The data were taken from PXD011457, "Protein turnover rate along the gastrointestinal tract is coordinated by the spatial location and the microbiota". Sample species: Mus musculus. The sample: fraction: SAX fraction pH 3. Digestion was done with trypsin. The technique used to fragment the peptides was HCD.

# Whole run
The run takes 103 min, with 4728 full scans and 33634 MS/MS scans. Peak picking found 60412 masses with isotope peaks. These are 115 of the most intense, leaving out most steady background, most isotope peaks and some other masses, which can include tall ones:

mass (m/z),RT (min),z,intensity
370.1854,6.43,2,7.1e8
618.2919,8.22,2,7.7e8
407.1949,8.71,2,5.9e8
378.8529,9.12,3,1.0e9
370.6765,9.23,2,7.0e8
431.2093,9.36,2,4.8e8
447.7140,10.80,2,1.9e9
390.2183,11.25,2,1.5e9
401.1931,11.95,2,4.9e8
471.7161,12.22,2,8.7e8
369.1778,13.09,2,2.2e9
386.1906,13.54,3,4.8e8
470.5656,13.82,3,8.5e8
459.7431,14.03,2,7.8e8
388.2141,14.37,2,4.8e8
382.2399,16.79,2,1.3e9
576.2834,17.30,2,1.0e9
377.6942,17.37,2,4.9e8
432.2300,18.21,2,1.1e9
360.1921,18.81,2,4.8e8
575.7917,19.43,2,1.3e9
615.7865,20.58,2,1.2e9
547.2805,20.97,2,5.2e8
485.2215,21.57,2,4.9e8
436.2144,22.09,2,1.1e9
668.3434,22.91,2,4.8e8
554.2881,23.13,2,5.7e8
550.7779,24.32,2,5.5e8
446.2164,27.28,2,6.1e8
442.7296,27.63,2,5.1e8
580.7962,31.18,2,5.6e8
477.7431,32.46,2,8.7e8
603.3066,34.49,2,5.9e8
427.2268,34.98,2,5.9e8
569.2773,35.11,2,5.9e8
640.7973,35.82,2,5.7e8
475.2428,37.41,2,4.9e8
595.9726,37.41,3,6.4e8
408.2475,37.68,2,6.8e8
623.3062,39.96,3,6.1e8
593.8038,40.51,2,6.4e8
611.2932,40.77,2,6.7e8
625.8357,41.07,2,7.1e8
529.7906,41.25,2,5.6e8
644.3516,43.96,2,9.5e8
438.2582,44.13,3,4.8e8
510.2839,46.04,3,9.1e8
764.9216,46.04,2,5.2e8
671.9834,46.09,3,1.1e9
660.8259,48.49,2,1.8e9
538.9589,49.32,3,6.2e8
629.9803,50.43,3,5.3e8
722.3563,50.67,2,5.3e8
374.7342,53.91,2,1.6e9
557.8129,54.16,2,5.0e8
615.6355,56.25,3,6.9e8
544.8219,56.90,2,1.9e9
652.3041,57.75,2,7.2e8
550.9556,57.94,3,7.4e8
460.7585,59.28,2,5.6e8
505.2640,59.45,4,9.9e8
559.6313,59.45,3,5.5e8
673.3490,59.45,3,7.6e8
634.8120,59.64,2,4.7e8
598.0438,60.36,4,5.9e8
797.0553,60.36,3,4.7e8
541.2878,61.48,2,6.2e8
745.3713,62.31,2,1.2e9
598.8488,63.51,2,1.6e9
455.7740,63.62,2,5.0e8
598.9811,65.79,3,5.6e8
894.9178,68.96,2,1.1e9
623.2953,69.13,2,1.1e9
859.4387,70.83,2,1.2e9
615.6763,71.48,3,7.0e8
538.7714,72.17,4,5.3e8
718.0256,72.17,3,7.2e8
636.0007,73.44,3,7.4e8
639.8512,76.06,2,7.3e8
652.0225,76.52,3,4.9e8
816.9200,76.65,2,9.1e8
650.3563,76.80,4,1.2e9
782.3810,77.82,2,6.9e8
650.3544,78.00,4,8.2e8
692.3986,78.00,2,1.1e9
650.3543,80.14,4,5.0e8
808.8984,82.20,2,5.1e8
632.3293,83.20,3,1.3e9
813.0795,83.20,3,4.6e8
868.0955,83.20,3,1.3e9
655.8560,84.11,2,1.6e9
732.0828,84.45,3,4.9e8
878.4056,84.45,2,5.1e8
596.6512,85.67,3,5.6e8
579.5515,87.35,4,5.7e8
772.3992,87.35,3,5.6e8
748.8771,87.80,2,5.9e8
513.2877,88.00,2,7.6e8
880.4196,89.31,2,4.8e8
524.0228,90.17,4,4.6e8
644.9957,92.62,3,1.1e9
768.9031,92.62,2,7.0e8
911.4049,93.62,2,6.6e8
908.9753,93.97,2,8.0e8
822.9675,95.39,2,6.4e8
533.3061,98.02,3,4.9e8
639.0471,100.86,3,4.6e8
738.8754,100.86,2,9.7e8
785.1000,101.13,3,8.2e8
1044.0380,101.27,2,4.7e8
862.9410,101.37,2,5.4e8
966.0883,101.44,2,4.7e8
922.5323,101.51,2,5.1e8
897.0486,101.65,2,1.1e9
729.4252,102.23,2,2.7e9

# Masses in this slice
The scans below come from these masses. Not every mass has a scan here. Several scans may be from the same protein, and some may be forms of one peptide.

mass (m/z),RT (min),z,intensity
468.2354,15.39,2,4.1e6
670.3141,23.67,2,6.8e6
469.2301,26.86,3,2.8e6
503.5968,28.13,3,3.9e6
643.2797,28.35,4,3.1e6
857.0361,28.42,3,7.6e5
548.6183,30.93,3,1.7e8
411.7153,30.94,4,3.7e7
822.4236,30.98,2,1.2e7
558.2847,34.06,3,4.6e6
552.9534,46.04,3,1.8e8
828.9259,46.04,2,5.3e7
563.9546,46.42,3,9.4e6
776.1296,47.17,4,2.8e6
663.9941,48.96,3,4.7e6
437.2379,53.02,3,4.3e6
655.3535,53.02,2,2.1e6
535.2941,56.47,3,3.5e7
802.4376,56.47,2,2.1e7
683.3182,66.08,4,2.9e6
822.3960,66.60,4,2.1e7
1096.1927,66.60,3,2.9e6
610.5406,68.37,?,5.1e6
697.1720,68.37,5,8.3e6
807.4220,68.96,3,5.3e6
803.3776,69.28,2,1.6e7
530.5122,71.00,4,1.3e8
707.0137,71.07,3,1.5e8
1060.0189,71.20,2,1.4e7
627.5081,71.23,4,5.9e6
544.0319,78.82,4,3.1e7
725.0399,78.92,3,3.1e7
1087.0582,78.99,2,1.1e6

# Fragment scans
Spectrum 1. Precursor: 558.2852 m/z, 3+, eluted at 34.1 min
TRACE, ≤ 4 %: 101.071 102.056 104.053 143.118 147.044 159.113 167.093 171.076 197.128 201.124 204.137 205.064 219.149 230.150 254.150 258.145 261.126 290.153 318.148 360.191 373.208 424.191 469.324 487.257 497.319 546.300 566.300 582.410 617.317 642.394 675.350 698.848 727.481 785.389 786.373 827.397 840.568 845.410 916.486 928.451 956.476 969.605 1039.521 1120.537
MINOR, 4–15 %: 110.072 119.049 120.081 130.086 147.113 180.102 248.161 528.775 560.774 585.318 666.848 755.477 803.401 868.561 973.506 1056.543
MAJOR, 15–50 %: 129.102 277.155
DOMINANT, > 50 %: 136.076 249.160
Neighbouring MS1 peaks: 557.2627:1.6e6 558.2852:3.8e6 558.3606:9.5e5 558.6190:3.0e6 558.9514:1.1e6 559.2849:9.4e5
Top candidate: YIYIM(ox)GIQERNEK, probability 0.99
Source protein: NAD-dependent malic enzyme, mitochondrial (Me2, Q99KE1)
Peak annotations:
- 147.113: y1
- 546.300: y4
- 803.401: y6
- 916.486: y7
- 973.506: y8
- 487.257: y8²⁺
- 1120.537: y9
- 560.774: y9²⁺
- 617.317: y10²⁺
- 698.848: y11²⁺
- 277.155: b2
- 129.102: y1-H2O
- 130.086: y1-NH3
- 258.145: y2-H2O
- 785.389: y6-H2O
- 786.373: y6-NH3
- 956.476: y8-NH3
- 1056.543: y9-CH4SO
- 528.775: y9-CH4SO²⁺
- 585.318: y10-CH4SO²⁺
- 666.848: y11-CH4SO²⁺
- 249.160: a2
- 205.064: internal M(ox)G
- 261.126: internal IM(ox)
- 318.148: internal IM(ox)G
- 424.191: internal YIM(ox)
- 101.071: imm Q
- 102.056: imm E
- 104.053: imm M
- 136.076: imm Y

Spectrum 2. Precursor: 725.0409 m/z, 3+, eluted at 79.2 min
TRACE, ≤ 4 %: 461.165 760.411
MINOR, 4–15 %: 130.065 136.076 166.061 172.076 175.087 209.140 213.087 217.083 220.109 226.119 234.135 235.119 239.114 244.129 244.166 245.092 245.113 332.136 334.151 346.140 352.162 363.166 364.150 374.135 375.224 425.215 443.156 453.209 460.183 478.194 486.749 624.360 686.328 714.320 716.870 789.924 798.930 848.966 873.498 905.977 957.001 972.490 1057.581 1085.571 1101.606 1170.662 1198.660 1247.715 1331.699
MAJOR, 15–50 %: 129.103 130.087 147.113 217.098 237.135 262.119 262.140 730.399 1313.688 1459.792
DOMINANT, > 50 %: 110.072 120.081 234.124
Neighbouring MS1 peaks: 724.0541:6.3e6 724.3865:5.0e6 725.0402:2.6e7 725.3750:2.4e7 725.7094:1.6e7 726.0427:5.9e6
Top candidate: NFTDVHPDYGARIQALLDK, probability 0.99
Source protein: Catalase (Cat, P24270)
Peak annotations:
- 147.113: y1
- 262.140: y2
- 375.224: y3
- 1247.715: y11
- 624.360: y11²⁺
- 1459.792: y13
- 730.399: y13²⁺
- 798.930: y14²⁺
- 905.977: y16²⁺
- 262.119: b2
- 363.166: b3
- 478.194: b4
- 714.320: b6
- 129.103: y1-H2O
- 130.087: y1-NH3
- 244.129: y2-H2O
- 245.113: y2-NH3
- 789.924: y14-H2O²⁺
- 245.092: b2-NH3
- 346.140: b3-NH3
- 460.183: b4-H2O
- 461.165: b4-NH3
- 234.124: a2
- 686.328: a6
- 209.140: internal VH-CO
- 213.087: internal PD
- 217.083: internal TD
- 235.119: internal HP
- 237.135: internal VH
- 352.162: internal DVH
- 364.150: internal FTD
- 453.209: internal TDVH
- 110.072: imm H
- 120.081: imm F
- 136.076: imm Y

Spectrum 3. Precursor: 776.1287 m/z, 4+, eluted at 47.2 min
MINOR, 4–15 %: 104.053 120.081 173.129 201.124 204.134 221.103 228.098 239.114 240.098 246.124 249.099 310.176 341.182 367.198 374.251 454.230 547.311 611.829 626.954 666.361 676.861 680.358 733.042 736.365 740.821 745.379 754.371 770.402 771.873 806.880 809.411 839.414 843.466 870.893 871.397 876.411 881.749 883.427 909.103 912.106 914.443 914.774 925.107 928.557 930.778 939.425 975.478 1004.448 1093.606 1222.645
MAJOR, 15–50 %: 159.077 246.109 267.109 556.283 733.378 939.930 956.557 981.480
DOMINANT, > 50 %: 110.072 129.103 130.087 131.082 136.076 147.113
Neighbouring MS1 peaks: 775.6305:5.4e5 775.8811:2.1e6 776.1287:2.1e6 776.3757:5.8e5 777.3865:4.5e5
Top candidate: SASLVTRQIHEHEQENELREQMSGYK via the M+2 peak, probability 0.75; else SASLVTRQIHEHEQEN(deam)ELREQMSGYK via the M+1 peak, probability 0.10; else SASLVTRQIHEHEQ(deam)ENELREQMSGYK via the M+1 peak, probability 0.10
Source protein: Serine/threonine-protein kinase TAO3 (Taok3, Q8BYC6)
Peak annotations for the first candidate:
- 147.113: y1
- 310.176: y2
- 367.198: y3
- 454.230: y4
- 556.283: y9²⁺
- 870.893: y14²⁺
- 939.425: y15²⁺
- 914.443: y22³⁺
- 159.077: b2
- 246.109: b3
- 843.466: b8
- 956.557: b9
- 1093.606: b10
- 547.311: b10²⁺
- 1222.645: b11
- 611.829: b11²⁺
- 680.358: b12²⁺
- 930.778: b24³⁺
- 129.103: y1-H2O
- 130.087: y1-NH3
- 228.098: b3-H2O
- 341.182: b4-H2O
- 736.365: b13-NH3²⁺
- 131.082: a2
- 928.557: a9
- 173.129: internal SL-CO
- 201.124: internal SL
- 239.114: internal HE-CO
- 249.099: internal HE-H2O
- 267.109: internal HE
- 104.053: imm M
- 110.072: imm H
- 136.076: imm Y
- 871.397: y14²⁺+i
- 914.774: y22³⁺+i
- 939.930: y15²⁺+i

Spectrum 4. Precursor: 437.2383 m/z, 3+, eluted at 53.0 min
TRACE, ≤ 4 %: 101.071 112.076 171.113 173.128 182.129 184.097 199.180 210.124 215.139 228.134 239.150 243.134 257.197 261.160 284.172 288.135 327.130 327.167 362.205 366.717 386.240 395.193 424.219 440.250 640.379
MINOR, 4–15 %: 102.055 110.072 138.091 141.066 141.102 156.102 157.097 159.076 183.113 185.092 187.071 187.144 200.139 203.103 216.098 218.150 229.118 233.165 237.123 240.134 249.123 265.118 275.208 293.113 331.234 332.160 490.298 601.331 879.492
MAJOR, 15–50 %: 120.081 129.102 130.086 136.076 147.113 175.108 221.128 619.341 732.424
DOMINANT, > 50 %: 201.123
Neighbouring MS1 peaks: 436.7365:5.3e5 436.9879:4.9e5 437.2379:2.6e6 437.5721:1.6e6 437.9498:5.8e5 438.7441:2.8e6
Top candidate: DLTTFLESQKK, probability 0.99
Source protein: Serine/threonine-protein kinase TAO3 (Taok3, Q8BYC6)
Peak annotations:
- 147.113: y1
- 275.208: y2
- 490.298: y4
- 619.341: y5
- 732.424: y6
- 366.717: y6²⁺
- 879.492: y7
- 440.250: y7²⁺
- 229.118: b2
- 129.102: y1-H2O
- 130.086: y1-NH3
- 257.197: y2-H2O
- 386.240: y3-NH3
- 601.331: y5-H2O
- 201.123: a2
- 175.108: internal TT-CO
- 185.092: internal TT-H2O
- 187.144: internal LT-CO
- 203.103: internal TT
- 215.139: internal LT
- 216.098: internal SQ
- 221.128: internal TF-CO
- 233.165: internal FL-CO
- 243.134: internal LE
- 249.123: internal TF
- 261.160: internal FL
- 362.205: internal TFL
- 101.071: imm Q
- 102.055: imm E
- 120.081: imm F

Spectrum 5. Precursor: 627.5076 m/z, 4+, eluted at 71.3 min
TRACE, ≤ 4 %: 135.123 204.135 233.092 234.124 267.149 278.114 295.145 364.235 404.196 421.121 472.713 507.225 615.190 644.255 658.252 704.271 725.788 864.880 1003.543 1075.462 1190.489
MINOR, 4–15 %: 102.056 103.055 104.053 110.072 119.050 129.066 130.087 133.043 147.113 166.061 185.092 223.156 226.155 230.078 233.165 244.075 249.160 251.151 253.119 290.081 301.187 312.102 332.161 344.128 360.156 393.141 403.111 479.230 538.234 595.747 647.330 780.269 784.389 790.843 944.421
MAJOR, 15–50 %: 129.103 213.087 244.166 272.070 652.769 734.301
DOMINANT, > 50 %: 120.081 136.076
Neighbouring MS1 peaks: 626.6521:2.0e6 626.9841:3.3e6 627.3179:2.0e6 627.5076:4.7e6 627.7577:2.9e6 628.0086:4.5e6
Top candidate: EC(cam)MPDFFLYNDMC(cam)HRSC(cam)PK, probability 0.99
Source protein: Proprotein convertase subtilisin/kexin type 5 (Pcsk5, Q04592)
Peak annotations:
- 147.113: y1
- 244.166: y2
- 404.196: y3
- 647.330: y5
- 784.389: y6
- 944.421: y7
- 472.713: y7²⁺
- 1075.462: y8
- 538.234: y8²⁺
- 1190.489: y9
- 595.747: y9²⁺
- 652.769: y10²⁺
- 734.301: y11²⁺
- 790.843: y12²⁺
- 290.081: b2
- 421.121: b3
- 780.269: b6
- 129.103: y1-H2O
- 130.087: y1-NH3
- 226.155: y2-H2O
- 644.255: y10-NH3²⁺
- 725.788: y11-NH3²⁺
- 272.070: b2-H2O
- 403.111: b3-H2O
- 615.190: b5-H2O
- 102.056: a1
- 185.092: internal PD-CO
- 213.087: internal PD
- 230.078: internal ND
- 267.149: internal FF-CO
- 278.114: internal YN
- 295.145: internal FF
- 344.128: internal MPD
- 360.156: internal PDF
- 393.141: internal YND
- 507.225: internal PDFF
- 104.053: imm M
- 110.072: imm H
- 120.081: imm F
- 133.043: imm C(cam)
- 136.076: imm Y

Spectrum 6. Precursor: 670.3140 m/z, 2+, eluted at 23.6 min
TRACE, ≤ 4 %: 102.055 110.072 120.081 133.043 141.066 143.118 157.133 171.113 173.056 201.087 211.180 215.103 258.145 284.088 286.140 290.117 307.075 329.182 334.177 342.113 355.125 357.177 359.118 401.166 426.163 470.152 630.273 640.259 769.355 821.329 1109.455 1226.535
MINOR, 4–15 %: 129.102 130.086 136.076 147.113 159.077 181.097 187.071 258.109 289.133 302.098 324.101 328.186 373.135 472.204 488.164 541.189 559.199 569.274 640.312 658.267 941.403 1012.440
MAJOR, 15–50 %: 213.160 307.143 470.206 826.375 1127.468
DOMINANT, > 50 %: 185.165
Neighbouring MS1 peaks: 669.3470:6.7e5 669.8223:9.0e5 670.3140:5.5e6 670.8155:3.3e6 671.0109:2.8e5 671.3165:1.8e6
Top candidate: LVN(deam)ADGEAVYC(cam)K, probability 0.99
Source protein: Catalase (Cat, P24270)
Peak annotations:
- 147.113: y1
- 307.143: y2
- 470.206: y3
- 569.274: y4
- 640.312: y5
- 769.355: y6
- 826.375: y7
- 941.403: y8
- 1012.440: y9
- 1127.468: y10
- 1226.535: y11
- 213.160: b2
- 328.186: b3
- 129.102: y1-H2O
- 130.086: y1-NH3
- 289.133: y2-H2O
- 290.117: y2-NH3
- 1109.455: y10-H2O
- 185.165: a2
- 143.118: internal AV-CO
- 159.077: internal N(deam)A-CO
- 171.113: internal AV
- 173.056: internal DG
- 187.071: internal N(deam)A
- 201.087: internal EA
- 215.103: internal VN(deam)
- 258.109: internal GEA
- 286.140: internal VN(deam)A
- 302.098: internal N(deam)AD
- 324.101: internal YC(cam)
- 334.177: internal AVY
- 357.177: internal GEAV
- 359.118: internal N(deam)ADG
- 373.135: internal ADGE
- 401.166: internal VN(deam)AD
- 102.055: imm E
- 133.043: imm C(cam)
- 136.076: imm Y

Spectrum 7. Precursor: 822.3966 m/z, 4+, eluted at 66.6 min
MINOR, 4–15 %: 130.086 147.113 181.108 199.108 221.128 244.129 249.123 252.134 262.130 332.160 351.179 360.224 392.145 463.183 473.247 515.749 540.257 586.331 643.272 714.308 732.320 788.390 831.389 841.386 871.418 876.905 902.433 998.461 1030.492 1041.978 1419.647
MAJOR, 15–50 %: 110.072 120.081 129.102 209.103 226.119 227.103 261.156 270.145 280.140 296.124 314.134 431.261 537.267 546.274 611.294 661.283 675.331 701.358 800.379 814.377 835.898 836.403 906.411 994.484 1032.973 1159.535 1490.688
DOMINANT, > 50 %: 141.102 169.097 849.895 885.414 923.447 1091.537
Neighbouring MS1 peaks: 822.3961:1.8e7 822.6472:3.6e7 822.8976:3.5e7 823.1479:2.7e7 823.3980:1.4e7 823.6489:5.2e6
Top candidate: GRTASIDSNQEPYAHAAPESIPATFEDAVNK, probability 0.99
Source protein: NAD-dependent malic enzyme, mitochondrial (Me2, Q99KE1)
Peak annotations:
- 147.113: y1
- 261.156: y2
- 360.224: y3
- 431.261: y4
- 675.331: y6
- 923.447: y8
- 994.484: y9
- 1091.537: y10
- 546.274: y10²⁺
- 473.247: b5
- 586.331: b6
- 701.358: b7
- 351.179: b7²⁺
- 788.390: b8
- 902.433: b9
- 1030.492: b10
- 515.749: b10²⁺
- 1159.535: b11
- 1419.647: b13
- 1490.688: b14
- 814.377: b15²⁺
- 849.895: b16²⁺
- 885.414: b17²⁺
- 998.461: b19²⁺
- 1041.978: b20²⁺
- 871.418: b25³⁺
- 129.102: y1-H2O
- 130.086: y1-NH3
- 244.129: y2-NH3
- 537.267: y10-H2O²⁺
- 841.386: b16-NH3²⁺
- 876.905: b17-NH3²⁺
- 1032.973: b20-H2O²⁺
- 141.102: internal AP-CO
- 169.097: internal AP
- 181.108: internal AH-CO
- 199.108: internal EP-CO
- 209.103: internal AH
- 221.128: internal TF-CO
- 227.103: internal EP
- 249.123: internal TF
- 252.134: internal PAT-H2O
- 270.145: internal PAT
- 280.140: internal AHA
- 296.124: internal PES-H2O
- 314.134: internal PES
- 332.160: internal PYA
- 392.145: internal FED
- 463.183: internal FEDA
- 540.257: internal PYAHA
- 611.294: internal PYAHAA
- 661.283: internal PATFED
- 110.072: imm H
- 120.081: imm F

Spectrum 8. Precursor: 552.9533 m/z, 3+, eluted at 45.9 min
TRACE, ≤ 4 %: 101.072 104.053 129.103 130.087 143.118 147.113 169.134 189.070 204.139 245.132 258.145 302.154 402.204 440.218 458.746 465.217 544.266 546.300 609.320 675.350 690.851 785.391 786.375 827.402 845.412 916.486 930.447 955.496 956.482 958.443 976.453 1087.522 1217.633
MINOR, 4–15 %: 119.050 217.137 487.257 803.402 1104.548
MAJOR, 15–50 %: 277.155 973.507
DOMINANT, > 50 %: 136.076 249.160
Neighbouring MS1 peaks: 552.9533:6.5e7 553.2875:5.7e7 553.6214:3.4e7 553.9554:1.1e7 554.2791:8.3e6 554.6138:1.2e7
Compared with scan 1, this peptide measures about 16.00 Da lighter. Shared peaks include that scan's b2, y1, y4, y6, y7, y8 and y8²⁺. Shifted by that mass, divided by the ion's charge: scan 1's y9 to 1104.548, y10²⁺ to 609.320, y11²⁺ to 690.851.
Top candidate: YIYIMGIQERNEK, probability 0.99
Source protein: NAD-dependent malic enzyme, mitochondrial (Me2, Q99KE1)
Peak annotations:
- 147.113: y1
- 546.300: y4
- 803.402: y6
- 402.204: y6²⁺
- 916.486: y7
- 458.746: y7²⁺
- 973.507: y8
- 487.257: y8²⁺
- 1104.548: y9
- 1217.633: y10
- 609.320: y10²⁺
- 690.851: y11²⁺
- 277.155: b2
- 440.218: b3
- 129.103: y1-H2O
- 130.087: y1-NH3
- 258.145: y2-H2O
- 785.391: y6-H2O
- 786.375: y6-NH3
- 955.496: y8-H2O
- 956.482: y8-NH3
- 1087.522: y9-NH3
- 544.266: y9-NH3²⁺
- 249.160: a2
- 189.070: internal MG
- 217.137: internal IM-CO
- 245.132: internal IM
- 302.154: internal IMG
- 465.217: internal YIMG
- 101.072: imm Q
- 104.053: imm M
- 136.076: imm Y

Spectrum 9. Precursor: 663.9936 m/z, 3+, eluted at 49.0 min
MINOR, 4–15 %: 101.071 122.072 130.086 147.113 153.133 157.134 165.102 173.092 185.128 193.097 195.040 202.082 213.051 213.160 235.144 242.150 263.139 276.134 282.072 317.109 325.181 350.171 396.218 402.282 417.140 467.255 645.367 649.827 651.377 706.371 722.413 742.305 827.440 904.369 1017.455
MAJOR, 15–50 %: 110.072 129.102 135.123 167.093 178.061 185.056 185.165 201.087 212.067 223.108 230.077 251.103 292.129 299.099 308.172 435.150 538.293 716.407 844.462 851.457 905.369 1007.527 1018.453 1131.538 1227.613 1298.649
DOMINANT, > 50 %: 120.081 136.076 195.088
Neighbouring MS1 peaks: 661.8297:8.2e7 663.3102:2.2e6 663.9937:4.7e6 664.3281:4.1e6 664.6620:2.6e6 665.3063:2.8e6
Top candidate: DNSYVIAGYYQANERVK, probability 0.99
Source protein: ER membrane protein complex subunit 8 (Emc8, O70378)
Peak annotations:
- 147.113: y1
- 402.282: y3
- 645.367: y5
- 716.407: y6
- 844.462: y7
- 1007.527: y8
- 1227.613: y10
- 1298.649: y11
- 649.827: y11²⁺
- 706.371: y12²⁺
- 230.077: b2
- 317.109: b3
- 129.102: y1-H2O
- 130.086: y1-NH3
- 827.440: y7-NH3
- 212.067: b2-H2O
- 213.051: b2-NH3
- 299.099: b3-H2O
- 202.082: a2
- 242.150: internal IAG
- 292.129: internal AGY
- 350.171: internal SYV
- 101.071: imm Q
- 136.076: imm Y

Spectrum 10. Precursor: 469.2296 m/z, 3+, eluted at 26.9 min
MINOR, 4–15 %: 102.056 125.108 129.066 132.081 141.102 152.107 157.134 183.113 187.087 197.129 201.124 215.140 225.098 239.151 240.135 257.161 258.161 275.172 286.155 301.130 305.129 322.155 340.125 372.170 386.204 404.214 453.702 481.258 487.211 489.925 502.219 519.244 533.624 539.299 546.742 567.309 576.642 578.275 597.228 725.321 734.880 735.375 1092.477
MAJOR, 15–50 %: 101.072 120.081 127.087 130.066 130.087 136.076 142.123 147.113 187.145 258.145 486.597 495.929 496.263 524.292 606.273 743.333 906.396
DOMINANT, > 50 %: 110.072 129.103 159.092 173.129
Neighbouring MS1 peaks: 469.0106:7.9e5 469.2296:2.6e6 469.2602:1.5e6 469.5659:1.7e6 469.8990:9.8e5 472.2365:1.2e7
Top candidate: LTVWYHSDEQK, probability 0.99
Source protein: Extended synaptotagmin-1 (Esyt1, Q3U7R1)
Peak annotations:
- 147.113: y1
- 275.172: y2
- 404.214: y3
- 519.244: y4
- 606.273: y5
- 743.333: y6
- 372.170: y6²⁺
- 906.396: y7
- 453.702: y7²⁺
- 1092.477: y8
- 546.742: y8²⁺
- 215.140: b2
- 129.103: y1-H2O
- 130.087: y1-NH3
- 257.161: y2-H2O
- 258.145: y2-NH3
- 386.204: y3-H2O
- 502.219: y4-NH3
- 725.321: y6-H2O
- 197.129: b2-H2O
- 187.145: a2
- 173.129: internal TV-CO
- 183.113: internal TV-H2O
- 201.124: internal TV
- 225.098: internal HS
- 258.161: internal VW-CO
- 286.155: internal VW
- 301.130: internal YH
- 340.125: internal HSD
- 487.211: internal WYH
- 101.072: imm Q
- 102.056: imm E
- 110.072: imm H
- 136.076: imm Y
- 159.092: imm W

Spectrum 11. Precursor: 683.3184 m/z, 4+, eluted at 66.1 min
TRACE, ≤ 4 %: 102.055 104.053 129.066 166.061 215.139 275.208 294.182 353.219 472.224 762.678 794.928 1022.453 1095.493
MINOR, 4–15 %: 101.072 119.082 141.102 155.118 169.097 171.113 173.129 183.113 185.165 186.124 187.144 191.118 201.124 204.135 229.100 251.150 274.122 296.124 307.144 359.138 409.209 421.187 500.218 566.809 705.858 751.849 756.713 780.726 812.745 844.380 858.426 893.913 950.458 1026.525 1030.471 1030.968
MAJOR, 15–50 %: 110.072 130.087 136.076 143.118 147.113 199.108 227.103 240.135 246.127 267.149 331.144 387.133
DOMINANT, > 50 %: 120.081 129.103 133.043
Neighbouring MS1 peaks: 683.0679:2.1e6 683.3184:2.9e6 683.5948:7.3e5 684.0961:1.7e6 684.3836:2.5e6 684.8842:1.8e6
Top candidate: GIC(cam)IPEC(cam)IVGEYREGKGENFNC(cam)K via the M+1 peak, probability 0.90
Source protein: Proprotein convertase subtilisin/kexin type 5 (Pcsk5, Q04592)
Peak annotations:
- 147.113: y1
- 307.144: y2
- 421.187: y3
- 844.380: y14²⁺
- 893.913: y15²⁺
- 950.458: y16²⁺
- 1030.471: y17²⁺
- 762.678: y19³⁺
- 171.113: b2
- 331.144: b3
- 129.103: y1-H2O
- 130.087: y1-NH3
- 143.118: a2
- 387.133: internal PEC(cam)
- 500.218: internal C(cam)IPE
- 102.055: imm E
- 120.081: imm F
- 133.043: imm C(cam)
- 136.076: imm Y
- 1030.968: y17²⁺+i

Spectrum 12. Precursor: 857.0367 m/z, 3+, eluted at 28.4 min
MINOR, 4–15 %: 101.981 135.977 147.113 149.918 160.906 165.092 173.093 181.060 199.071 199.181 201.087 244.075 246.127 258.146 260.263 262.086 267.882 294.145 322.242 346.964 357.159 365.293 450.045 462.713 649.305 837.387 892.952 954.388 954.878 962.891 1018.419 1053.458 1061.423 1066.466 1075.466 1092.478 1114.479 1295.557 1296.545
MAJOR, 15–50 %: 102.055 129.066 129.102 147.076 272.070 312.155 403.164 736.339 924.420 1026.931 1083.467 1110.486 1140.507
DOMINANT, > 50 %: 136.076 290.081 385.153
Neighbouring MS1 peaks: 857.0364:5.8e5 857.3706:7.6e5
Top candidate: EC(cam)LLQC(cam)RDGYYGESTSGRC(cam)EK via the M+1 peak, probability 0.99
Source protein: Proprotein convertase subtilisin/kexin type 5 (Pcsk5, Q04592)
Peak annotations:
- 147.113: y1
- 649.305: y5
- 736.339: y6
- 837.387: y7
- 924.420: y8
- 462.713: y8²⁺
- 1053.458: y9
- 1110.486: y10
- 962.891: y16²⁺
- 1026.931: y17²⁺
- 1083.467: y18²⁺
- 290.081: b2
- 403.164: b3
- 1075.466: b8
- 1295.557: b10
- 129.102: y1-H2O
- 258.146: y2-H2O
- 1092.478: y10-H2O
- 954.388: y16-NH3²⁺
- 1018.419: y17-NH3²⁺
- 272.070: b2-H2O
- 385.153: b3-H2O
- 1114.479: b9-H2O
- 102.055: a1
- 262.086: a2
- 136.076: imm Y

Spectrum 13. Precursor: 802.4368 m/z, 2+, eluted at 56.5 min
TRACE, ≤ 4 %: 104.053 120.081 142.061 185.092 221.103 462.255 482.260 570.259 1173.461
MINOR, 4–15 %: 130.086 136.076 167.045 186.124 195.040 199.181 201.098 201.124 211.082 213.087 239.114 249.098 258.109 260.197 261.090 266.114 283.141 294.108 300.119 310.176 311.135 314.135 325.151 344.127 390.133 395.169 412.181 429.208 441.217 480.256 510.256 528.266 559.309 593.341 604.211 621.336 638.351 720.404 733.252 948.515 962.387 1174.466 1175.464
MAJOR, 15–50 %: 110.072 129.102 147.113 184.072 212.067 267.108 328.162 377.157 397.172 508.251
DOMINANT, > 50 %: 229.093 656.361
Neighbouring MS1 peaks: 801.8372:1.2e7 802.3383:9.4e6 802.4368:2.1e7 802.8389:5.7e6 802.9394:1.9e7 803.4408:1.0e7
Top candidate: HEQILVLDPPSDLK, probability 0.99
Source protein: Vesicle-associated membrane protein-associated protein A (Vapa, Q9WV55)
Peak annotations:
- 147.113: y1
- 260.197: y2
- 462.255: y4
- 559.309: y5
- 656.361: y6
- 267.108: b2
- 395.169: b3
- 508.251: b4
- 621.336: b5
- 720.404: b6
- 948.515: b8
- 129.102: y1-H2O
- 130.086: y1-NH3
- 638.351: y6-H2O
- 249.098: b2-H2O
- 377.157: b3-H2O
- 239.114: a2
- 480.256: a4
- 593.341: a5
- 185.092: internal PS
- 213.087: internal DP
- 258.109: internal EQ
- 300.119: internal PSD
- 397.172: internal DPPS
- 510.256: internal PPSDL
- 110.072: imm H
Likely co-fragmented peptide: NNVTPDMMEEMYK, 2+, precursor 801.34. Ions: b2 229.093, y2 310.176, b3 328.162, b4 429.208, y3 441.217, y4 570.259, y9 1173.461

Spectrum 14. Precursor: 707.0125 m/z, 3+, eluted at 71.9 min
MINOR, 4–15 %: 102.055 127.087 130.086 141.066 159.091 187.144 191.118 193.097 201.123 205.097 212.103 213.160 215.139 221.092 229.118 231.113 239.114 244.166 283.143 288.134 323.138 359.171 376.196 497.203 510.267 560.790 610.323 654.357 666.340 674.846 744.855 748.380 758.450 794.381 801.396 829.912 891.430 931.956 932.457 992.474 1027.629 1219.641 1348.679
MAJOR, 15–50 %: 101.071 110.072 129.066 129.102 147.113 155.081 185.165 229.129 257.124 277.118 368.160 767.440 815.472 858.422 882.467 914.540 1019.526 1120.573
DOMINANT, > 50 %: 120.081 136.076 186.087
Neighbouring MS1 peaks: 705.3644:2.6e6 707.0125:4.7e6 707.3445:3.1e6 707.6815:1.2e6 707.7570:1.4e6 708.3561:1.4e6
Top candidate: GAGAFGYFEVTHDITRYSK, probability 0.99
Source protein: Catalase (Cat, P24270)
Peak annotations:
- 147.113: y1
- 654.357: y5
- 767.440: y6
- 882.467: y7
- 1019.526: y8
- 510.267: y8²⁺
- 1120.573: y9
- 560.790: y9²⁺
- 1219.641: y10
- 610.323: y10²⁺
- 1348.679: y11
- 674.846: y11²⁺
- 748.380: y12²⁺
- 829.912: y13²⁺
- 858.422: y14²⁺
- 931.956: y15²⁺
- 129.066: b2
- 186.087: b3
- 257.124: b4
- 129.102: y1-H2O
- 130.086: y1-NH3
- 239.114: b4-H2O
- 101.071: a2
- 229.129: a4
- 187.144: internal IT-CO
- 193.097: internal GY-CO
- 201.123: internal VT
- 205.097: internal FG
- 215.139: internal IT
- 221.092: internal GY
- 229.118: internal EV
- 277.118: internal FE
- 368.160: internal FGY
- 497.203: internal GYFE
- 102.055: imm E
- 110.072: imm H
- 120.081: imm F
- 136.076: imm Y
- 932.457: y15²⁺+i

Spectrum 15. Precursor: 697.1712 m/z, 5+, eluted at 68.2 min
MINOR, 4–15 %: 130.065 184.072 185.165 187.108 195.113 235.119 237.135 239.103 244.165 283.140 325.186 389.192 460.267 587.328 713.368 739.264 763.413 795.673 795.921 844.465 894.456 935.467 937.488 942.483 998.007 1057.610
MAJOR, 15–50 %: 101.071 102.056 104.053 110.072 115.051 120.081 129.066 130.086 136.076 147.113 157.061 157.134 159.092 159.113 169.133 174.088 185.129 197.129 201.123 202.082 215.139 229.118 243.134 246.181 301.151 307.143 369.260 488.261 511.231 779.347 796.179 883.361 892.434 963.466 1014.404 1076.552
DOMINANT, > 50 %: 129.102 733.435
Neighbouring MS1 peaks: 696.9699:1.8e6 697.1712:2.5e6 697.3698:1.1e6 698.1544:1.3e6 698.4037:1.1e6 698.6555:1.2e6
Top candidate: none found
Several fragments fit a peptide of similar m/z: WYRTGDIALMDEQGFC(cam)K, 3+, precursor 697.32. Ions: y1 147.113, y2 307.143, y4 511.231, b6 779.347, y7 883.361, b7 892.434, b8 963.466, y8 1014.404, b9 1076.552

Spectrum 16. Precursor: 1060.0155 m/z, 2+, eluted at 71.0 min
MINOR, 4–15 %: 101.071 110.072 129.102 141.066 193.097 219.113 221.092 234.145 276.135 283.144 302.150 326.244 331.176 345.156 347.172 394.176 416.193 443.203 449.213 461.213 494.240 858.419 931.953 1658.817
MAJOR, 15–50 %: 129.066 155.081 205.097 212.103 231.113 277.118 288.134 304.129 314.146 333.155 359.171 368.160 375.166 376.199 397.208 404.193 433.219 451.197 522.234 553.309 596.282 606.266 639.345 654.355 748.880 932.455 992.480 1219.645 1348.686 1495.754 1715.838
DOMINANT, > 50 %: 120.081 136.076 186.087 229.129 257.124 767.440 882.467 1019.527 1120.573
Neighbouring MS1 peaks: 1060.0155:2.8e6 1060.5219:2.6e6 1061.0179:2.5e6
The same neutral mass as scan 14, at another charge. Shared peaks include that scan's y6, y7, y8, y9, y10, y11, y14²⁺ and y15²⁺.
Top candidate: GAGAFGYFEVTHDITRYSK, probability 0.99
Source protein: Catalase (Cat, P24270)
Peak annotations:
- 234.145: y2
- 397.208: y3
- 553.309: y4
- 654.355: y5
- 767.440: y6
- 882.467: y7
- 1019.527: y8
- 1120.573: y9
- 1219.645: y10
- 1348.686: y11
- 1495.754: y12
- 1658.817: y13
- 1715.838: y14
- 858.419: y14²⁺
- 931.953: y15²⁺
- 129.066: b2
- 186.087: b3
- 257.124: b4
- 404.193: b5
- 461.213: b6
- 129.102: y1-H2O
- 443.203: b6-H2O
- 606.266: b7-H2O
- 101.071: a2
- 229.129: a4
- 376.199: a5
- 433.219: a6
- 193.097: internal GY-CO
- 205.097: internal FG
- 219.113: internal AF
- 221.092: internal GY
- 276.135: internal GAF
- 277.118: internal FE
- 333.155: internal GAFG
- 347.172: internal AGAF
- 368.160: internal FGY
- 110.072: imm H
- 120.081: imm F
- 136.076: imm Y
- 932.455: y15²⁺+i

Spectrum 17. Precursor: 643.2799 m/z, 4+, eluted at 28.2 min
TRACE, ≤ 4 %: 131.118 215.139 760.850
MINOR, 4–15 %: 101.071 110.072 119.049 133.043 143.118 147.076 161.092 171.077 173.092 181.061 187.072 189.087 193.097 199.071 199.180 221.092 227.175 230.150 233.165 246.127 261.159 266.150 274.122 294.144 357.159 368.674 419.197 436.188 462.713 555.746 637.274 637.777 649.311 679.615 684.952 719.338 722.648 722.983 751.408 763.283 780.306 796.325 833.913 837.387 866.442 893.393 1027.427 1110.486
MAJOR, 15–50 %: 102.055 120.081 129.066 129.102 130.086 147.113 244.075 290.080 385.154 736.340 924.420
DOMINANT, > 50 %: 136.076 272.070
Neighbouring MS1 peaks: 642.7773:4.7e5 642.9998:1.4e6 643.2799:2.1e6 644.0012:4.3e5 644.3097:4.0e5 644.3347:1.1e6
Top candidate: EC(cam)LLQC(cam)RDGYYGESTSGRC(cam)EK via the M+2 peak, probability 0.98
Source protein: Proprotein convertase subtilisin/kexin type 5 (Pcsk5, Q04592)
Peak annotations:
- 147.113: y1
- 436.188: y3
- 649.311: y5
- 736.340: y6
- 368.674: y6²⁺
- 837.387: y7
- 419.197: y7²⁺
- 924.420: y8
- 462.713: y8²⁺
- 1110.486: y10
- 555.746: y10²⁺
- 637.274: y11²⁺
- 684.952: y17³⁺
- 722.648: y18³⁺
- 290.080: b2
- 129.102: y1-H2O
- 130.086: y1-NH3
- 796.325: y14-NH3²⁺
- 272.070: b2-H2O
- 385.154: b3-H2O
- 102.055: a1
- 161.092: internal ST-CO
- 171.077: internal ST-H2O
- 187.072: internal GE
- 189.087: internal ST
- 193.097: internal GY-CO
- 199.180: internal LL-CO
- 221.092: internal GY
- 227.175: internal LL
- 246.127: internal C(cam)L-CO
- 274.122: internal C(cam)L
- 101.071: imm Q
- 133.043: imm C(cam)
- 136.076: imm Y
- 637.777: y11²⁺+i
- 722.983: y18³⁺+i

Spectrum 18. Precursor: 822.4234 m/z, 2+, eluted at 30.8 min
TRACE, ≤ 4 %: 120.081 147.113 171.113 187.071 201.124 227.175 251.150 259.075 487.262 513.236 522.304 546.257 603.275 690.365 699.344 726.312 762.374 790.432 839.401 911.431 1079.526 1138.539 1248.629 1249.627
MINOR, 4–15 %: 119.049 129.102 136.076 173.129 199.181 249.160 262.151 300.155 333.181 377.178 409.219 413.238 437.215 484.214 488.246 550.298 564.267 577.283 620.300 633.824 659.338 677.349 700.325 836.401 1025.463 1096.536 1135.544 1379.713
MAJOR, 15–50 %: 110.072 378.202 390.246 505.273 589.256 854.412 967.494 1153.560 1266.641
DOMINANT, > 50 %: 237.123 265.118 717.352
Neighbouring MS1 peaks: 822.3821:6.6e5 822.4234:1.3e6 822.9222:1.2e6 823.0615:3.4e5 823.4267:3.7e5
Top candidate: TYIIGELHPDDRSK, probability 0.99
Source protein: Cytochrome b5 (Cyb5a, P56395)
Peak annotations:
- 147.113: y1
- 390.246: y3
- 505.273: y4
- 620.300: y5
- 717.352: y6
- 854.412: y7
- 967.494: y8
- 1096.536: y9
- 1153.560: y10
- 577.283: y10²⁺
- 1266.641: y11
- 633.824: y11²⁺
- 690.365: y12²⁺
- 265.118: b2
- 378.202: b3
- 677.349: b6
- 790.432: b7
- 129.102: y1-H2O
- 487.262: y4-H2O
- 488.246: y4-NH3
- 603.275: y5-NH3
- 699.344: y6-H2O
- 700.325: y6-NH3
- 836.401: y7-H2O
- 1135.544: y10-H2O
- 1248.629: y11-H2O
- 1249.627: y11-NH3
- 659.338: b6-H2O
- 237.123: a2
- 171.113: internal IG
- 187.071: internal GE
- 199.181: internal II-CO
- 227.175: internal II
- 251.150: internal LH
- 300.155: internal IGE
- 413.238: internal IIGE
- 437.215: internal GELH
- 484.214: internal PDDR
- 110.072: imm H
- 136.076: imm Y

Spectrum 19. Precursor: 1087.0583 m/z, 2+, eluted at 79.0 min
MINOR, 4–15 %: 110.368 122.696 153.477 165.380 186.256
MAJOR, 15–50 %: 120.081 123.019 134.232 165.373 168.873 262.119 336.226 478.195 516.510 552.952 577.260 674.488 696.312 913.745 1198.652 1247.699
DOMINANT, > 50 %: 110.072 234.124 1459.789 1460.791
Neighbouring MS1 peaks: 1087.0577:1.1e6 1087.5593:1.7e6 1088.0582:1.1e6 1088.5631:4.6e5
The same neutral mass as scan 2, in a different charge state and at about the same time. Recurring here: scan 2's b2, b4, y11 and y13.
Top candidate: NFTDVHPDYGARIQALLDK, probability 0.90
Source protein: Catalase (Cat, P24270)
Peak annotations:
- 1247.699: y11
- 1459.789: y13
- 262.119: b2
- 478.195: b4
- 577.260: b5
- 696.312: b6-H2O
- 234.124: a2
- 110.072: imm H
- 120.081: imm F
- 1460.791: y13+i

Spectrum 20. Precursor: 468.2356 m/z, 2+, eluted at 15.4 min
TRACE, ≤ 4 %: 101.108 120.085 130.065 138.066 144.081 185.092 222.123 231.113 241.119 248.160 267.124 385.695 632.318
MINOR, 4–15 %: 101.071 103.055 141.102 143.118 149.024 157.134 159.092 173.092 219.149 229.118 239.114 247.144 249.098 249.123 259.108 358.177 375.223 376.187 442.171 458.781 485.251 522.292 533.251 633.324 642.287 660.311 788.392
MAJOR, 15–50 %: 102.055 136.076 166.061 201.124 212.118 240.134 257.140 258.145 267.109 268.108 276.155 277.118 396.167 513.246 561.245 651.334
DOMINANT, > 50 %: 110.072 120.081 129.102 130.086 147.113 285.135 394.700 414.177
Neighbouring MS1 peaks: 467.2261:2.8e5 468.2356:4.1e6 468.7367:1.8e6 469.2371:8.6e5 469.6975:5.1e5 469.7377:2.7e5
Top candidate: FHEFVEK, probability 0.99
Source protein: Hypoxia-inducible factor 1-alpha inhibitor (Hif1an, Q8BLR9)
Peak annotations:
- 147.113: y1
- 276.155: y2
- 375.223: y3
- 522.292: y4
- 651.334: y5
- 788.392: y6
- 394.700: y6²⁺
- 285.135: b2
- 414.177: b3
- 561.245: b4
- 660.311: b5
- 129.102: y1-H2O
- 130.086: y1-NH3
- 258.145: y2-H2O
- 633.324: y5-H2O
- 385.695: y6-H2O²⁺
- 267.124: b2-H2O
- 396.167: b3-H2O
- 257.140: a2
- 533.251: a4
- 632.318: a5
- 201.124: internal VE-CO
- 219.149: internal FV-CO
- 229.118: internal VE
- 239.114: internal HE-CO
- 247.144: internal FV
- 249.098: internal HE-H2O
- 249.123: internal EF-CO
- 259.108: internal EF-H2O
- 267.109: internal HE
- 277.118: internal EF
- 358.177: internal EFV-H2O
- 376.187: internal EFV
- 513.246: internal HEFV
- 101.108: imm K
- 102.055: imm E
- 110.072: imm H
- 120.081: imm F

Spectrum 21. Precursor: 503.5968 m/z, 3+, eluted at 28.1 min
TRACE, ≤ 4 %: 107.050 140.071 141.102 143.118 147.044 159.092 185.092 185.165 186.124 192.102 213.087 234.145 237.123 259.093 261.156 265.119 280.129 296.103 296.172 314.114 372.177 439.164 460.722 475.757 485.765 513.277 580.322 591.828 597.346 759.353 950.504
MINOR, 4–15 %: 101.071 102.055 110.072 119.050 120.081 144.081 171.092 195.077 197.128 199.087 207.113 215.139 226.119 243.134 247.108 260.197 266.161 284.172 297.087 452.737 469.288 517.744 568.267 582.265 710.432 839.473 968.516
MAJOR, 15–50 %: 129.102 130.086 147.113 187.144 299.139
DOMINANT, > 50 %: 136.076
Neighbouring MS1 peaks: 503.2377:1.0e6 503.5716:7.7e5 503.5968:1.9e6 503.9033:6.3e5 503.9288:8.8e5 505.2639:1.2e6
Top candidate: YYTLEEIQK(cam)HK, probability 0.75
Source protein: Cytochrome b5 (Cyb5a, P56395), if the peptide is right
Peak annotations:
- 147.113: y1
- 284.172: y2
- 469.288: y3
- 597.346: y4
- 710.432: y5
- 839.473: y6
- 968.516: y7
- 591.828: y9²⁺
- 129.102: y1-H2O
- 130.086: y1-NH3
- 266.161: y2-H2O
- 580.322: y4-NH3
- 950.504: y7-H2O
- 475.757: y7-H2O²⁺
- 299.139: a2
- 187.144: internal TL-CO
- 197.128: internal TL-H2O
- 215.139: internal TL
- 237.123: internal YT-CO
- 243.134: internal LE
- 247.108: internal YT-H2O
- 259.093: internal EE
- 265.119: internal YT
- 372.177: internal LEE
- 101.071: imm Q
- 102.055: imm E
- 110.072: imm H
- 136.076: imm Y

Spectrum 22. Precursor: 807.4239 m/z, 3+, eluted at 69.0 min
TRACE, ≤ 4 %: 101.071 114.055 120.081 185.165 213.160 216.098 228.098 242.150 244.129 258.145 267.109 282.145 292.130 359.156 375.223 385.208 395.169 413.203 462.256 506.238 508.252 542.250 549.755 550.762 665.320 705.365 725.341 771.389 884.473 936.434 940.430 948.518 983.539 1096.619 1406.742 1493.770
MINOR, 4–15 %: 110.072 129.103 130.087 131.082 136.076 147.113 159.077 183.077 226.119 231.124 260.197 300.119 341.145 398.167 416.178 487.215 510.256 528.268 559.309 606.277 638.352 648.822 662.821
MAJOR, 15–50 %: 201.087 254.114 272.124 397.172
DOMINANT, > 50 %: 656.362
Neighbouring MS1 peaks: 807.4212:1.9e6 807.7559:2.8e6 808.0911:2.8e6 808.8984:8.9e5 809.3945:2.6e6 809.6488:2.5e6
Against scan 13, the neutral mass is about 816.39 Da heavier. Recurring here: scan 13's y1, y2, y4, y5 and y6.
Top candidate: (ac)-ASASGAMAKHEQILVLDPPSDLK, probability 0.99
Source protein: Vesicle-associated membrane protein-associated protein A (Vapa, Q9WV55)
Peak annotations:
- 147.113: y1
- 260.197: y2
- 375.223: y3
- 462.256: y4
- 559.309: y5
- 656.362: y6
- 771.389: y7
- 884.473: y8
- 983.539: y9
- 1096.619: y10
- 114.055: b1
- 201.087: b2
- 272.124: b3
- 359.156: b4
- 416.178: b5
- 487.215: b6
- 542.250: b11²⁺
- 606.277: b12²⁺
- 662.821: b13²⁺
- 129.103: y1-H2O
- 130.087: y1-NH3
- 638.352: y6-H2O
- 183.077: b2-H2O
- 254.114: b3-H2O
- 341.145: b4-H2O
- 398.167: b5-H2O
- 936.434: b10-H2O
- 244.129: a3
- 131.082: internal SA-CO
- 159.077: internal SA
- 185.165: internal LV-CO
- 213.160: internal LV
- 216.098: internal ASG
- 242.150: internal QI
- 267.109: internal HE
- 282.145: internal PPS
- 300.119: internal PSD
- 395.169: internal HEQ
- 397.172: internal DPPS
- 413.203: internal PSDL
- 508.252: internal HEQI
- 510.256: internal PPSDL
- 101.071: imm Q
- 110.072: imm H

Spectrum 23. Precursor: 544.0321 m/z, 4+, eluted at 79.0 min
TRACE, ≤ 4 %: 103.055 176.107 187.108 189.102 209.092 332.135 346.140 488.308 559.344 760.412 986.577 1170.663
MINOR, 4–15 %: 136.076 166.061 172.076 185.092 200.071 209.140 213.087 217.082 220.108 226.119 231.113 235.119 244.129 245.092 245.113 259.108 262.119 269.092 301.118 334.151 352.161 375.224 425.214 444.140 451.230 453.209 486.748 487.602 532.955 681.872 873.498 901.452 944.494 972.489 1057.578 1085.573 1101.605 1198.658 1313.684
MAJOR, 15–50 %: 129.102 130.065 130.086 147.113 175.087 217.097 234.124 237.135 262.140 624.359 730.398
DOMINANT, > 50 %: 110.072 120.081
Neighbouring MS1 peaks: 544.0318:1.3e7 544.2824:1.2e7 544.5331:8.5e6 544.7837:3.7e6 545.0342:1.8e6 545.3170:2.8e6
Same neutral mass as scan 2, at another charge and at about the same time. The peaks in common include scan 2's b2, y1, y2, y3, y11²⁺ and y13²⁺.
Top candidate: NFTDVHPDYGARIQALLDK, probability 0.99
Source protein: Catalase (Cat, P24270)
Peak annotations:
- 147.113: y1
- 262.140: y2
- 375.224: y3
- 488.308: y4
- 559.344: y5
- 624.359: y11²⁺
- 681.872: y12²⁺
- 730.398: y13²⁺
- 532.955: y14³⁺
- 262.119: b2
- 129.102: y1-H2O
- 130.086: y1-NH3
- 244.129: y2-H2O
- 245.113: y2-NH3
- 245.092: b2-NH3
- 346.140: b3-NH3
- 234.124: a2
- 185.092: internal PD-CO
- 209.140: internal VH-CO
- 213.087: internal PD
- 217.082: internal TD
- 235.119: internal HP
- 237.135: internal VH
- 352.161: internal DVH
- 453.209: internal TDVH
- 110.072: imm H
- 120.081: imm F
- 136.076: imm Y

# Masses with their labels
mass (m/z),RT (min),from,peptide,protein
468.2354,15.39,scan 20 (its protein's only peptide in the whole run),FHEFVEK,Hif1an (rests on one peptide)
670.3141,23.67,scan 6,LVN(deam)ADGEAVYC(cam)K,Cat
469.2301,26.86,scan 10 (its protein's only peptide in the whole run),LTVWYHSDEQK,Esyt1 (rests on one peptide)
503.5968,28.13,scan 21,YYTLEEIQK(cam)HK (uncertain),"Cyb5a, if the peptide is right"
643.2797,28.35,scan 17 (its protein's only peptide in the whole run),EC(cam)LLQC(cam)RDGYYGESTSGRC(cam)EK via the M+2 peak,Pcsk5 (rests on one peptide)
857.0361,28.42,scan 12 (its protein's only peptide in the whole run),EC(cam)LLQC(cam)RDGYYGESTSGRC(cam)EK via the M+1 peak,Pcsk5 (rests on one peptide)
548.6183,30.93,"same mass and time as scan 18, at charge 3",TYIIGELHPDDRSK,Cyb5a
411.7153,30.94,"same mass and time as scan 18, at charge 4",TYIIGELHPDDRSK,Cyb5a
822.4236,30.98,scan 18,TYIIGELHPDDRSK,Cyb5a
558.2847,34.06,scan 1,YIYIM(ox)GIQERNEK,Me2
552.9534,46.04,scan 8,YIYIMGIQERNEK,Me2
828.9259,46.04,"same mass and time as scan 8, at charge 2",YIYIMGIQERNEK,Me2
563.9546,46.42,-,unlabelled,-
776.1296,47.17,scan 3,SASLVTRQIHEHEQENELREQMSGYK via the M+2 peak (uncertain),Taok3
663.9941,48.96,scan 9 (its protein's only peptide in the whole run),DNSYVIAGYYQANERVK,Emc8 (rests on one peptide)
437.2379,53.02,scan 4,DLTTFLESQKK,Taok3
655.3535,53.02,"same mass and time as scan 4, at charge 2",DLTTFLESQKK,Taok3
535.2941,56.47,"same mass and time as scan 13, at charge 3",HEQILVLDPPSDLK,Vapa
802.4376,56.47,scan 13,HEQILVLDPPSDLK,Vapa
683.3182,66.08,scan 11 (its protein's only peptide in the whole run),GIC(cam)IPEC(cam)IVGEYREGKGENFNC(cam)K via the M+1 peak,Pcsk5 (rests on one peptide)
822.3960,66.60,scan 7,GRTASIDSNQEPYAHAAPESIPATFEDAVNK,Me2
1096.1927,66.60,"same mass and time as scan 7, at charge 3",GRTASIDSNQEPYAHAAPESIPATFEDAVNK,Me2
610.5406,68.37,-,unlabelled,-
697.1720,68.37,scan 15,unlabelled,-
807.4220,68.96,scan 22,(ac)-ASASGAMAKHEQILVLDPPSDLK,Vapa
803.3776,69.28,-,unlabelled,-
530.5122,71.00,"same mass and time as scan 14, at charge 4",GAGAFGYFEVTHDITRYSK,Cat
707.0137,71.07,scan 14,GAGAFGYFEVTHDITRYSK,Cat
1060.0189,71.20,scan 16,GAGAFGYFEVTHDITRYSK,Cat
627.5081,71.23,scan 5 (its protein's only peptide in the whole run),EC(cam)MPDFFLYNDMC(cam)HRSC(cam)PK,Pcsk5 (rests on one peptide)
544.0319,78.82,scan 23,NFTDVHPDYGARIQALLDK,Cat
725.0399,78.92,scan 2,NFTDVHPDYGARIQALLDK,Cat
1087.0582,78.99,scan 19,NFTDVHPDYGARIQALLDK,Cat

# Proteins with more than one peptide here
- Scans 1, 7 and 8: 2 peptides of NAD-dependent malic enzyme, mitochondrial (Me2, Q99KE1). These scans cover residues 82-94 and 353-383 of its 589 residues.
- Scans 2, 6, 14, 16, 19 and 23: 3 peptides of Catalase (Cat, P24270). These scans cover residues 78-96, 222-233 and 481-499 of its 527 residues.
- Scans 3 and 4: 2 peptides of Serine/threonine-protein kinase TAO3 (Taok3, Q8BYC6). These scans cover residues 440-465 and 544-554 of its 898 residues.
- Scans 5, 11, 12 and 17: 3 peptides of Proprotein convertase subtilisin/kexin type 5 (Pcsk5, Q04592). These scans cover residues 1368-1386, 1574-1594 and 1673-1695 of its 1877 residues.
- Scans 13 and 22: 2 peptides of Vesicle-associated membrane protein-associated protein A (Vapa, Q9WV55). These scans cover residues 2-24 of its 249 residues.